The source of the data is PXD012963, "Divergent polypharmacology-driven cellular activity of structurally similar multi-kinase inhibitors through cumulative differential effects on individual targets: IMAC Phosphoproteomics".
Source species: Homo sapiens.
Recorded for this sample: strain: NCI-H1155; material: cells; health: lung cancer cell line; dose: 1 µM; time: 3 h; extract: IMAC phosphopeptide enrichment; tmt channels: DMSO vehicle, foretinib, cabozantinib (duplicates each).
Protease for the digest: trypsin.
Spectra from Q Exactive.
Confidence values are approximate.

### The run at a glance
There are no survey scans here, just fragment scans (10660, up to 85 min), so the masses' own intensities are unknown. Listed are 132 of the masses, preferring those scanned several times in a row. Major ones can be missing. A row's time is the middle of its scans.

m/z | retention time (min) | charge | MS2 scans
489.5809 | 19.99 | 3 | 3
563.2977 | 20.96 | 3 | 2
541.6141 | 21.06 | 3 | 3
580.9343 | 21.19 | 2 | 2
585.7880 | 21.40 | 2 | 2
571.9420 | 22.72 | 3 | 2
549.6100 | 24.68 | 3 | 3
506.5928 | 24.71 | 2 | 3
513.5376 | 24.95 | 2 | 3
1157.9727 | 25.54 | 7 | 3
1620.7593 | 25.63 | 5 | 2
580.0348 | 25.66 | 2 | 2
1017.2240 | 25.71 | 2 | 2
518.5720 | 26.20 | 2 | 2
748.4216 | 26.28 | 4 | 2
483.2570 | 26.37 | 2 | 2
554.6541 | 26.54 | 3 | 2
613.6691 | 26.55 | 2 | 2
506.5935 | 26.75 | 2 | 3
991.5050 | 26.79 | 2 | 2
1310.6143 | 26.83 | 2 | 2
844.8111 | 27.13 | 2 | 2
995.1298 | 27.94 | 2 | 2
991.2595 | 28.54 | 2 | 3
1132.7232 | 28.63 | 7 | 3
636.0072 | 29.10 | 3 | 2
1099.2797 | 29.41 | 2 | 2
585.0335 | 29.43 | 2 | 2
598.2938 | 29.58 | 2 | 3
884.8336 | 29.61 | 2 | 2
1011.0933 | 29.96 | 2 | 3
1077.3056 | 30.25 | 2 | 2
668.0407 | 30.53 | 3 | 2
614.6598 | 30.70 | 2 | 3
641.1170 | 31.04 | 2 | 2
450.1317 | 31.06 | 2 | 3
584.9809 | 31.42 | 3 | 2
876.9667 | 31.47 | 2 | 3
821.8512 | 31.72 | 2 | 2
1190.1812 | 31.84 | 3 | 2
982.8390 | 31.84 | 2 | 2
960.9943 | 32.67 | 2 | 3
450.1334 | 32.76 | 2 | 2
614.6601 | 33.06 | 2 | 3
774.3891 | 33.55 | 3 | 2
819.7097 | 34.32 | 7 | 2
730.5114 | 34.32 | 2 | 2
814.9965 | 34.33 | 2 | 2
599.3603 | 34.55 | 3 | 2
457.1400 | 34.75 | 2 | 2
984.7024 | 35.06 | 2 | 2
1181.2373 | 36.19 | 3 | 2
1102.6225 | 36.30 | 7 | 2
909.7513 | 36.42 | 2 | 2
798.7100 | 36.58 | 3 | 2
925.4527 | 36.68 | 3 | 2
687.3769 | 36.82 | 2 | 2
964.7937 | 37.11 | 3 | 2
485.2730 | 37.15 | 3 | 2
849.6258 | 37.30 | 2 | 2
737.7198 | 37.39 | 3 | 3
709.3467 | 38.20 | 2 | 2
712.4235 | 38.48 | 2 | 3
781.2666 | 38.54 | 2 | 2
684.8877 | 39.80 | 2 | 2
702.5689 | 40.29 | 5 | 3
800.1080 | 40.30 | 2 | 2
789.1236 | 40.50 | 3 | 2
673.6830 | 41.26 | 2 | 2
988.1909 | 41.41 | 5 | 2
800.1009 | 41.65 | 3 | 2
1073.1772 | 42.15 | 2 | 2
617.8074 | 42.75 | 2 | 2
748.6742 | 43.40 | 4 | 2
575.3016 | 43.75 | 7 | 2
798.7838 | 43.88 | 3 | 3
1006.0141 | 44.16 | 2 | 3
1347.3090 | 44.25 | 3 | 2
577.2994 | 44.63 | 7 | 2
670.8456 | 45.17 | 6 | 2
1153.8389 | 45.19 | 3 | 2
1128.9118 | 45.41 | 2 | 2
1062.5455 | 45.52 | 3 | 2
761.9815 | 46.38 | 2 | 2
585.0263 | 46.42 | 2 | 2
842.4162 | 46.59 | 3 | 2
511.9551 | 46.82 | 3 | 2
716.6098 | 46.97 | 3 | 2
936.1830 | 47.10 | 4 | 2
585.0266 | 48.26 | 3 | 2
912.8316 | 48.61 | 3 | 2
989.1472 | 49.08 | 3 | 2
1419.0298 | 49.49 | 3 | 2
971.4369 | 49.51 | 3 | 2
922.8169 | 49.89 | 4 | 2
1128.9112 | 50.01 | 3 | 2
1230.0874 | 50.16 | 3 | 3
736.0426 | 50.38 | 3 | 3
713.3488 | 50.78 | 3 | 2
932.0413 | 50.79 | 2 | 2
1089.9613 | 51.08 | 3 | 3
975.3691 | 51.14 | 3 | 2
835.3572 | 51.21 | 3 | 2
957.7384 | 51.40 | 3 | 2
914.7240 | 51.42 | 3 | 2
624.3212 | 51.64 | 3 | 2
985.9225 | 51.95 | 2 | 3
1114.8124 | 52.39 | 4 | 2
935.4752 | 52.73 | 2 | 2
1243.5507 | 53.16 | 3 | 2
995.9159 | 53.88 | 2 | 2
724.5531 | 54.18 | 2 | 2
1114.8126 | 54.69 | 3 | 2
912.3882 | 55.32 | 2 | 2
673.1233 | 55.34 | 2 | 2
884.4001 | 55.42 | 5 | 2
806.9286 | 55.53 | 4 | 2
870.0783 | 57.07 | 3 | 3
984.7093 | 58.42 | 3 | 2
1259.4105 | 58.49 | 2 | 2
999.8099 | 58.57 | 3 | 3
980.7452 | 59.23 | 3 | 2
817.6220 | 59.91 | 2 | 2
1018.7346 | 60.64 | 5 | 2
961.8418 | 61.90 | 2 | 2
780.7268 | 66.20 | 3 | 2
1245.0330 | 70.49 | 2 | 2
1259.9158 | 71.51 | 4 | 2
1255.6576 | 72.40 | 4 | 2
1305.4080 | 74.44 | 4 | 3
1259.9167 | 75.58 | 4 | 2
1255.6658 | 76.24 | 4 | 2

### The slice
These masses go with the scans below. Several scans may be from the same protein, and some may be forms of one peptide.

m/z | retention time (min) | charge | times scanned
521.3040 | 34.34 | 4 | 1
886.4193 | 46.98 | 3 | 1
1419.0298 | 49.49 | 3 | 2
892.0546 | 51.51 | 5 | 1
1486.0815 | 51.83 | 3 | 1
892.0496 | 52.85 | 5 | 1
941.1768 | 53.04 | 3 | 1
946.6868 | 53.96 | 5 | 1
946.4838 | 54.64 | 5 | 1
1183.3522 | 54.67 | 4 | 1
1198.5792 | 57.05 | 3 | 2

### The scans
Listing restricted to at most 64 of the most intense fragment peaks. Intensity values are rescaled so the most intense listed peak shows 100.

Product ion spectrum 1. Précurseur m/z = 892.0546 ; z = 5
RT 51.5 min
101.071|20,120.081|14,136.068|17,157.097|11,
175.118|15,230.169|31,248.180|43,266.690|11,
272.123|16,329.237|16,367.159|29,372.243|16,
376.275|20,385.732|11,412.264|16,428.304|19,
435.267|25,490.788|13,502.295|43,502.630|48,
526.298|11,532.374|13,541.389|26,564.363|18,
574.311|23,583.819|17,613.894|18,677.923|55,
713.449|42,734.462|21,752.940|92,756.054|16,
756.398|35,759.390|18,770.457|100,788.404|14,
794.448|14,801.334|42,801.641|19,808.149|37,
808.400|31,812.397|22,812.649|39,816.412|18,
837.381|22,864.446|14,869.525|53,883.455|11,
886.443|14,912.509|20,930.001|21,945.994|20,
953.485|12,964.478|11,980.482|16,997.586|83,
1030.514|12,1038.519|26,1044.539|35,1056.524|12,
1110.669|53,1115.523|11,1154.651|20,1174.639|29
Leading candidate: [+229.1629]-VVLGDGVQLPPGDYSTT[+79.9663]PGGTLFSTT[+79.9663]PGGTRIIYDRK[+229.1629] as its M+2 isotope - long shot; else [+229.1629]-VVLGDGVQLPPGDYS[+79.9663]TTPGGTLFSTT[+79.9663]PGGTRIIYDRK[+229.1629] as its M+2 isotope - long shot; else [+229.1629]-VVLGDGVQLPPGDYSTT[+79.9663]PGGTLFS[+79.9663]TTPGGTRIIYDRK[+229.1629] as its M+2 isotope - long shot; else [+229.1629]-VVLGDGVQLPPGDY[+79.9663]STTPGGTLFSTT[+79.9663]PGGTRIIYDRK[+229.1629] as its M+2 isotope - long shot
Protein: Eukaryotic translation initiation factor 4E-binding protein 1 (EIF4EBP1, Q13541), if the peptide is right
Peak annotations (first sequence): imm Q 101.071, imm F 120.081, tag ion 230.169, y2²⁺ 266.690, int(DGV) 272.123, b1 329.237, int(PPGD) 367.159, y1 376.275, b2 428.304, y11³⁺ 502.295, y11³⁺ M+1 502.630, y2 532.374, b3 541.389, y11²⁺ 752.940, b6 770.457, b7 869.525, b8 997.586, b9 1110.669, y28³⁺ 1115.523, y20-H3PO4²⁺ 1174.639

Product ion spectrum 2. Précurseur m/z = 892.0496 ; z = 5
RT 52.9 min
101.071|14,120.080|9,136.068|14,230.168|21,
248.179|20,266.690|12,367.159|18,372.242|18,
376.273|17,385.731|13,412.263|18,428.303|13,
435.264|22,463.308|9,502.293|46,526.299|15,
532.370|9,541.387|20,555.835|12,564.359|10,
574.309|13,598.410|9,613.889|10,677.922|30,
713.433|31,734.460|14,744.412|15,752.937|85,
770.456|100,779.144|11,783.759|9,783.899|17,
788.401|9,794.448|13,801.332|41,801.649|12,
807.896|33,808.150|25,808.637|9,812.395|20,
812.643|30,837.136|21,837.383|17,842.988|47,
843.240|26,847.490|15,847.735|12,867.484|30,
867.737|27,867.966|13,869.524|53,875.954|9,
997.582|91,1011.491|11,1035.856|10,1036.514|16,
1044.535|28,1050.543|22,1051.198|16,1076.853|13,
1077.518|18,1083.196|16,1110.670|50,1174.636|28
Leading candidate: [+229.1629]-VVLGDGVQLPPGDYSTT[+79.9663]PGGTLFSTT[+79.9663]PGGTRIIYDRK[+229.1629] as its M+2 isotope - long shot; else [+229.1629]-VVLGDGVQLPPGDYS[+79.9663]TTPGGTLFSTT[+79.9663]PGGTRIIYDRK[+229.1629] as its M+2 isotope - long shot; else [+229.1629]-VVLGDGVQLPPGDY[+79.9663]STTPGGTLFSTT[+79.9663]PGGTRIIYDRK[+229.1629] as its M+2 isotope - long shot; else [+229.1629]-VVLGDGVQLPPGDYSTT[+79.9663]PGGTLFS[+79.9663]TTPGGTRIIYDRK[+229.1629] as its M+2 isotope - long shot
Protein: Eukaryotic translation initiation factor 4E-binding protein 1 (EIF4EBP1, Q13541), if the peptide is right
Peak annotations (first sequence): imm Q 101.071, imm F 120.080, tag ion 230.168, y2²⁺ 266.690, int(PPGD) 367.159, y1 376.273, b2 428.303, y11³⁺ 502.293, y2 532.370, b3 541.387, b4 598.410, b5 713.433, y11²⁺ 752.937, b6 770.456, y12-H3PO4²⁺ 794.448, b7 869.524, b8 997.582, b9 1110.670, y20-H3PO4²⁺ 1174.636

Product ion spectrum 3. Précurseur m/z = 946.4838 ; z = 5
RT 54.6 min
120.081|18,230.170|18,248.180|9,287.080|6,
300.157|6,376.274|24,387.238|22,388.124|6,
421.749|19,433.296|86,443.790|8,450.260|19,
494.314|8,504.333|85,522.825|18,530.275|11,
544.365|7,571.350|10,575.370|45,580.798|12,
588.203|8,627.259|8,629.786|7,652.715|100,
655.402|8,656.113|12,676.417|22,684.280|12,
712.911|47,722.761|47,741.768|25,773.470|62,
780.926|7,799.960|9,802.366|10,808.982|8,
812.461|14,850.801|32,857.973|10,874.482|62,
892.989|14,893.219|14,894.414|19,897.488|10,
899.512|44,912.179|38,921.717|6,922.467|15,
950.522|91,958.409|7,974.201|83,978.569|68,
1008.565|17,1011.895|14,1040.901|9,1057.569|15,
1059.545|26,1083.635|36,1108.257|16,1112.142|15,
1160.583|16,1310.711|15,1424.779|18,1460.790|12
Leading candidate: [+229.1629]-K[+229.1629]EGITGPPADSSK[+229.1629]PIGPDDAIDALSSDFTC[+58.0055]GS[+79.9663]PTAAGK[+229.1629] - very likely
Protein: Calpastatin (CAST, P20810)
Peak annotations: imm F 120.081, tag ion 230.170, int(EGI) 300.157, y1 376.274, y6²⁺ 387.238, y7-H3PO4²⁺ 421.749, y2 433.296, b4²⁺ 443.790, y8-H3PO4²⁺ 450.260, b5²⁺ 494.314, y3 504.333, b6²⁺ 522.825, b7²⁺ 571.350, y4 575.370, int(PDDAID) 627.259, b13³⁺ 652.715, b9²⁺ 655.402, y5 676.417, b10²⁺ 712.911, b15³⁺ 722.761, b16³⁺ 741.768, y6 773.470, b18³⁺ 812.461, b19³⁺ 850.801, b20³⁺ 874.482, y8-H3PO4 899.512, b21³⁺ 912.179, b22³⁺ 950.522, b23³⁺ 974.201, b13²⁺ 978.569, b24³⁺ 1011.895, b25³⁺ 1040.901, b15²⁺ 1083.635, b27³⁺ 1108.257, b16²⁺ 1112.142, b23²⁺ 1460.790

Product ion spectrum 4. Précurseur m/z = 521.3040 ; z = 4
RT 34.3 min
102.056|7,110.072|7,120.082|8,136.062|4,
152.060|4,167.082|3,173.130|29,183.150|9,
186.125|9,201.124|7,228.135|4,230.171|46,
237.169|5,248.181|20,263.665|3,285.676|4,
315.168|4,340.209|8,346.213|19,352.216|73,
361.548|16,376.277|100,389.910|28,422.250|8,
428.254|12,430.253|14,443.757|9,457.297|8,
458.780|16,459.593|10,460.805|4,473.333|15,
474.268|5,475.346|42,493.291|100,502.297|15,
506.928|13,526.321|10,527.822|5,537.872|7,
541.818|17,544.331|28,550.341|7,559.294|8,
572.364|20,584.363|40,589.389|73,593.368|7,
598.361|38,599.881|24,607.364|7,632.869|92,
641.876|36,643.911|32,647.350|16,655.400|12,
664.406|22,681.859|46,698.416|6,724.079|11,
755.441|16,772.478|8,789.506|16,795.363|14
Leading candidate: [+229.1629]-AEEK[+229.1629]S[+79.9663]PISINVK[+229.1629] - near certain
Protein: Cyclin-L1 (CCNL1, Q9UK58)
Peak annotations: imm E 102.056, int(IS-CO) 173.130, int(IS) 201.124, int(IN) 228.135, tag ion 230.171, int(SIN) 315.168, y1 376.277, int(ISIN) 428.254, b2 430.253, b4²⁺ 458.780, y2 475.346, b5-H3PO4²⁺ 493.291, b6-H3PO4²⁺ 541.818, b3 559.294, y3-NH3 572.364, y3 589.389, b7-H3PO4²⁺ 598.361, b8-H3PO4²⁺ 641.876, b7²⁺ 647.350, b8-H2O²⁺ 681.859, b9-H3PO4²⁺ 698.416, b10-H3PO4²⁺ 755.441, y5-NH3 772.478, y5 789.506

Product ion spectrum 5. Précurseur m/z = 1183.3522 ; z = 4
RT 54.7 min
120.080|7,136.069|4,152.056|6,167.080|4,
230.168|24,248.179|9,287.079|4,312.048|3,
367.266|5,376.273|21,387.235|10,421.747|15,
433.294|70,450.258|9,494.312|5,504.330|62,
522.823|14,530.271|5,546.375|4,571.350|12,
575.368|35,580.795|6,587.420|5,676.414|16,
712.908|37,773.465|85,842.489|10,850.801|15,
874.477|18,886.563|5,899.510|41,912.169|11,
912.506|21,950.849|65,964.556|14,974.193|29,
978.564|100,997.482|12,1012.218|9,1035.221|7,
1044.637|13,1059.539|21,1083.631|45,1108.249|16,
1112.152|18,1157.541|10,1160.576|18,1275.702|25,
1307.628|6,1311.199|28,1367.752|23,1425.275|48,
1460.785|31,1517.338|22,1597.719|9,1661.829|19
Leading candidate: [+229.1629]-K[+229.1629]EGITGPPADSSK[+229.1629]PIGPDDAIDALSSDFTC[+58.0055]GS[+79.9663]PTAAGK[+229.1629] as its M+2 isotope - very likely
Protein: Calpastatin (CAST, P20810)
Peak annotations: imm F 120.080, tag ion 230.168, y1 376.273, y6²⁺ 387.235, y7-H3PO4²⁺ 421.747, y2 433.294, y8-H3PO4²⁺ 450.258, b5²⁺ 494.312, y3 504.330, b6²⁺ 522.823, b7²⁺ 571.350, y4 575.368, b1 587.420, y5 676.414, b10²⁺ 712.908, y6 773.465, y7-H3PO4 842.489, b19³⁺ 850.801, b20³⁺ 874.477, b4 886.563, y8-H3PO4 899.510, b21³⁺ 912.169, b21³⁺ M+1 912.506, b23³⁺ 974.193, b13²⁺ 978.564, y8 997.482, b6 1044.637, b15²⁺ 1083.631, b27³⁺ 1108.249, b16²⁺ 1112.152, b19²⁺ 1275.702, b21²⁺ 1367.752, b22²⁺ 1425.275, b23²⁺ 1460.785, b24²⁺ 1517.338, y14-H3PO4 1597.719

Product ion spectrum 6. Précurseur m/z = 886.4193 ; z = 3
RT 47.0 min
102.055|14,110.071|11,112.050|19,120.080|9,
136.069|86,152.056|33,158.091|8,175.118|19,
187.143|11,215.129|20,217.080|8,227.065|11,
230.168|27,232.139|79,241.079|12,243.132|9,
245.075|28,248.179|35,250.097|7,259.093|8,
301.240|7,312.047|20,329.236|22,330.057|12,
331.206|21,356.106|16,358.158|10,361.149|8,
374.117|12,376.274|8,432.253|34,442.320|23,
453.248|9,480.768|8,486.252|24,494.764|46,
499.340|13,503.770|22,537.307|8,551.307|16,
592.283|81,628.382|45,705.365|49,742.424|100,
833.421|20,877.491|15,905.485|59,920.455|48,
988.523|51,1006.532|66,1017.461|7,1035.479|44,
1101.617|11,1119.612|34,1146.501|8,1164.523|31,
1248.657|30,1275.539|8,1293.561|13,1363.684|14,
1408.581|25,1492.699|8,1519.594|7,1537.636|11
Leading candidate: [+229.1629]-VLGENYTLEDEEDSQIC[+58.0055]TVGR - very likely
Protein: 116 kDa U5 small nuclear ribonucleoprotein component (EFTUD2, Q15029)
Peak annotations: imm E 102.055, y1-NH3 158.091, y1 175.118, int(ED-CO) 217.080, int(ED-H2O) 227.065, tag ion 230.168, y2 232.139, int(EE-H2O) 241.079, int(LE) 243.132, int(ED) 245.075, int(EE) 259.093, a1 301.240, b1 329.236, y3 331.206, int(EDE-H2O) 356.106, int(LED) 358.158, int(EDE) 374.117, y4 432.253, b2 442.320, b3 499.340, b4 628.382, b5 742.424, a6 877.491, b6 905.485, b7-H2O 988.523, b7 1006.532, b8 1119.612, b9 1248.657, b10 1363.684

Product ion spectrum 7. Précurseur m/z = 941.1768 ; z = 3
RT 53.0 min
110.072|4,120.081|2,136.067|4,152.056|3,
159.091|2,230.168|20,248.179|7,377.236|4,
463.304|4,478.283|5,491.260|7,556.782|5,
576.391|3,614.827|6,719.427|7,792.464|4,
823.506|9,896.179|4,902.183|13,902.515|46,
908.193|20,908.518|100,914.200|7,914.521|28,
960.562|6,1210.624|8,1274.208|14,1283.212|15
Leading candidate: [+229.1629]-FTIQLQLSQK[+229.1629]SS[+79.9663]ESELSK[+229.1629] as its M+1 isotope - toss-up; else [+229.1629]-FTIQLQLSQK[+229.1629]S[+79.9663]SESELSK[+229.1629] as its M+1 isotope - long shot; else [+229.1629]-FTIQLQLS[+79.9663]QK[+229.1629]SSESELSK[+229.1629] as its M+1 isotope - long shot
Protein: Centrosomal protein of 170 kDa (CEP170, Q5SW79)
Peak annotations (first sequence): imm F 120.081, tag ion 230.168, b1 377.236, y2 463.304, b2 478.283, y3 576.391, b4 719.427, y5 792.464, b10²⁺ 823.506, p-H3PO4³⁺ 908.193, b6 960.562

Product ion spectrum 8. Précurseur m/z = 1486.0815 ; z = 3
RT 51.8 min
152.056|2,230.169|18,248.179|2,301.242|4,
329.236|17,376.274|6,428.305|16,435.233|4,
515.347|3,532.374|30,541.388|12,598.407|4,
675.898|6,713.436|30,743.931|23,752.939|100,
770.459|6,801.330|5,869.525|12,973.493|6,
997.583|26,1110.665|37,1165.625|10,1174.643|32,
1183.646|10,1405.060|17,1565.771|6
Leading candidate: [+229.1629]-VVLGDGVQLPPGDYSTT[+79.9663]PGGTLFSTT[+79.9663]PGGTRIIYDRK[+229.1629] as its M+2 isotope - long shot; else [+229.1629]-VVLGDGVQLPPGDYS[+79.9663]TTPGGTLFSTT[+79.9663]PGGTRIIYDRK[+229.1629] as its M+2 isotope - long shot; else [+229.1629]-VVLGDGVQLPPGDYSTT[+79.9663]PGGTLFS[+79.9663]TTPGGTRIIYDRK[+229.1629] as its M+2 isotope - long shot; else [+229.1629]-VVLGDGVQLPPGDYS[+79.9663]TT[+79.9663]PGGTLFSTTPGGTRIIYDRK[+229.1629] as its M+2 isotope - long shot
Protein: Eukaryotic translation initiation factor 4E-binding protein 1 (EIF4EBP1, Q13541), if the peptide is right
Peak annotations (first sequence): tag ion 230.169, a1 301.242, b1 329.236, y1 376.274, b2 428.305, y2-NH3 515.347, y2 532.374, b3 541.388, b4 598.407, y9²⁺ 675.898, b5 713.436, y11-H2O²⁺ 743.931, y11²⁺ 752.939, b6 770.459, b7 869.525, b8 997.583, b9 1110.665, y20-H3PO4²⁺ 1174.643

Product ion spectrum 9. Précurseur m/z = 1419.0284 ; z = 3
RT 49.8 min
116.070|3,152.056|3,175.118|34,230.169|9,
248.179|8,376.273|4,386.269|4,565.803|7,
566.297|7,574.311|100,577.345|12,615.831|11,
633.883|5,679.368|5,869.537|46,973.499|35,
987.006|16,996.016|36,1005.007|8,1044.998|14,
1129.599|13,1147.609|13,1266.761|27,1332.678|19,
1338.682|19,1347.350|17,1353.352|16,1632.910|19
Leading candidate: [+229.1629]-RVVLGDGVQLPPGDYSTT[+79.9663]PGGTLFSTT[+79.9663]PGGTRIIYDR as its M+2 isotope - long shot; else [+229.1629]-RVVLGDGVQLPPGDYS[+79.9663]TTPGGTLFSTT[+79.9663]PGGTRIIYDR as its M+2 isotope - long shot; else [+229.1629]-RVVLGDGVQLPPGDYSTT[+79.9663]PGGTLFS[+79.9663]TTPGGTRIIYDR as its M+2 isotope - long shot; else [+229.1629]-RVVLGDGVQLPPGDY[+79.9663]STTPGGTLFSTT[+79.9663]PGGTRIIYDR as its M+2 isotope - long shot
Protein: Eukaryotic translation initiation factor 4E-binding protein 1 (EIF4EBP1, Q13541), if the peptide is right
Peak annotations (first sequence): y1 175.118, tag ion 230.169, b1 386.269, y10-NH3²⁺ 565.803, y4 566.297, y10²⁺ 574.311, b9²⁺ 577.345, y11-H3PO4²⁺ 615.831, b10²⁺ 633.883, y5 679.368, b6 869.537, y19-H3PO4²⁺ 996.016, y19²⁺ 1044.998, y10-H2O 1129.599, y10 1147.609, b10 1266.761, b14 1632.910

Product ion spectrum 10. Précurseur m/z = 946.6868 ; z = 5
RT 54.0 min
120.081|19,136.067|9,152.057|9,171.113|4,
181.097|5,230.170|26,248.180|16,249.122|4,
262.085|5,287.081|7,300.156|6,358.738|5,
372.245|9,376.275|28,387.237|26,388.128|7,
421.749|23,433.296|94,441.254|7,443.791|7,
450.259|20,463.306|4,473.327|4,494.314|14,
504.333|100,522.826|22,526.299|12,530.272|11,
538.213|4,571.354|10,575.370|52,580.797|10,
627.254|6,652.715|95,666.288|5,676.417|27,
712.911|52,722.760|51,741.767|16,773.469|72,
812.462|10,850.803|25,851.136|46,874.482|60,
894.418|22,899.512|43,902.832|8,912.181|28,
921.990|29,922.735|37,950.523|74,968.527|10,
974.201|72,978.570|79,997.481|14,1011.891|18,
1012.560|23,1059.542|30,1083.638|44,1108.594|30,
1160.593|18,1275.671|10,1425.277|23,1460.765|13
Leading candidate: [+229.1629]-K[+229.1629]EGITGPPADSSK[+229.1629]PIGPDDAIDALSSDFTC[+58.0055]GS[+79.9663]PTAAGK[+229.1629] as its M+1 isotope - very likely
Protein: Calpastatin (CAST, P20810)
Peak annotations: imm F 120.081, int(GI) 171.113, tag ion 230.170, int(FT) 249.122, int(EGI) 300.156, b2²⁺ 358.738, y1 376.275, y6²⁺ 387.237, y7-H3PO4²⁺ 421.749, y2 433.296, b4²⁺ 443.791, y8-H3PO4²⁺ 450.259, b5²⁺ 494.314, y3 504.333, b6²⁺ 522.826, b7²⁺ 571.354, y4 575.370, b13³⁺ 652.715, y5 676.417, b10²⁺ 712.911, b15³⁺ 722.760, b16³⁺ 741.767, y6 773.469, b18³⁺ 812.462, b19³⁺ 850.803, b19³⁺ M+1 851.136, b20³⁺ 874.482, y8-H3PO4 899.512, b21³⁺ 912.181, b22³⁺ 950.523, b23³⁺ 974.201, b13²⁺ 978.570, y8 997.481, b24³⁺ 1011.891, b15²⁺ 1083.638, b22²⁺ 1425.277

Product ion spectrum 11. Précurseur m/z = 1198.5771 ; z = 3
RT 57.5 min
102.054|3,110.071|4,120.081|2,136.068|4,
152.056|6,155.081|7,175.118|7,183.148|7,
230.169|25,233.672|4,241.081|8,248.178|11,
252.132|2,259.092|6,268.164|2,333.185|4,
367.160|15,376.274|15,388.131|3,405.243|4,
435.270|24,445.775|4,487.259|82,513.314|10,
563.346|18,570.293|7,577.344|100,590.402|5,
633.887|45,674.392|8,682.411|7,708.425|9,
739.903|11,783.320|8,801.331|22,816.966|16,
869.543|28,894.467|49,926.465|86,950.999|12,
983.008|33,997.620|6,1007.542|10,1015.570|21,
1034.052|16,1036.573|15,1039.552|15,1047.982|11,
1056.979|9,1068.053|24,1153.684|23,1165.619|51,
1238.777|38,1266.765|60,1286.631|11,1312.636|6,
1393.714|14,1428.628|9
Leading candidate: [+229.1629]-RVVLGDGVQLPPGDYSTT[+79.9663]PGGTLFSTT[+79.9663]PGGTR as its M+1 isotope - toss-up; else [+229.1629]-RVVLGDGVQLPPGDYS[+79.9663]TTPGGTLFSTT[+79.9663]PGGTR as its M+1 isotope - long shot; else [+229.1629]-RVVLGDGVQLPPGDYST[+79.9663]TPGGTLFSTT[+79.9663]PGGTR as its M+1 isotope - long shot
Protein: Eukaryotic translation initiation factor 4E-binding protein 1 (EIF4EBP1, Q13541), if the peptide is right
Peak annotations (first sequence): imm F 120.081, int(PG) 155.081, y1 175.118, tag ion 230.169, int(PPG) 252.132, y3 333.185, int(PPGD) 367.160, b6²⁺ 435.270, y5 487.259, b8²⁺ 513.314, y6-H3PO4 570.293, b9²⁺ 577.344, b10²⁺ 633.887, b11²⁺ 682.411, b14²⁺ 816.966, b6 869.543, b18-H3PO4²⁺ 1034.052, b9 1153.684, a10 1238.777, b10 1266.765, b23-H2O²⁺ 1286.631, y14 1428.628

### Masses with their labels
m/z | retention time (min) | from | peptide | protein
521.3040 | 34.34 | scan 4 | [+229.1629]-AEEK[+229.1629]S[+79.9663]PISINVK[+229.1629] | CCNL1
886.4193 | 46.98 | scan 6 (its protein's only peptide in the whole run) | [+229.1629]-VLGENYTLEDEEDSQIC[+58.0055]TVGR | EFTUD2 (rests on one peptide)
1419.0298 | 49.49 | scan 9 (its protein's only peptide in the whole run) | [+229.1629]-RVVLGDGVQLPPGDYSTT[+79.9663]PGGTLFSTT[+79.9663]PGGTRIIYDR as its M+2 isotope (only a guess) | EIF4EBP1, if the peptide is right (rests on one peptide)
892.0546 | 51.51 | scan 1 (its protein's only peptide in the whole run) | [+229.1629]-VVLGDGVQLPPGDYSTT[+79.9663]PGGTLFSTT[+79.9663]PGGTRIIYDRK[+229.1629] as its M+2 isotope (only a guess) | EIF4EBP1, if the peptide is right (rests on one peptide)
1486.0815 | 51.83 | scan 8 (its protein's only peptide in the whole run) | [+229.1629]-VVLGDGVQLPPGDYSTT[+79.9663]PGGTLFSTT[+79.9663]PGGTRIIYDRK[+229.1629] as its M+2 isotope (only a guess) | EIF4EBP1, if the peptide is right (rests on one peptide)
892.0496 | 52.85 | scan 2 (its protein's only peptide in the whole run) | [+229.1629]-VVLGDGVQLPPGDYSTT[+79.9663]PGGTLFSTT[+79.9663]PGGTRIIYDRK[+229.1629] as its M+2 isotope (only a guess) | EIF4EBP1, if the peptide is right (rests on one peptide)
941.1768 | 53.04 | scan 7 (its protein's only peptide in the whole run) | [+229.1629]-FTIQLQLSQK[+229.1629]SS[+79.9663]ESELSK[+229.1629] as its M+1 isotope (site uncertain) | CEP170 (rests on one peptide)
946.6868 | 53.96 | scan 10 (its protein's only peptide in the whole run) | [+229.1629]-K[+229.1629]EGITGPPADSSK[+229.1629]PIGPDDAIDALSSDFTC[+58.0055]GS[+79.9663]PTAAGK[+229.1629] as its M+1 isotope | CAST (rests on one peptide)
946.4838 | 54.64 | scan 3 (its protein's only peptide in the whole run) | [+229.1629]-K[+229.1629]EGITGPPADSSK[+229.1629]PIGPDDAIDALSSDFTC[+58.0055]GS[+79.9663]PTAAGK[+229.1629] | CAST (rests on one peptide)
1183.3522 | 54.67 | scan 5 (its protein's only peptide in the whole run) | [+229.1629]-K[+229.1629]EGITGPPADSSK[+229.1629]PIGPDDAIDALSSDFTC[+58.0055]GS[+79.9663]PTAAGK[+229.1629] as its M+2 isotope | CAST (rests on one peptide)
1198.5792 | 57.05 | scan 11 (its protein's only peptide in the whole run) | [+229.1629]-RVVLGDGVQLPPGDYSTT[+79.9663]PGGTLFSTT[+79.9663]PGGTR as its M+1 isotope (only a guess) | EIF4EBP1, if the peptide is right (rests on one peptide)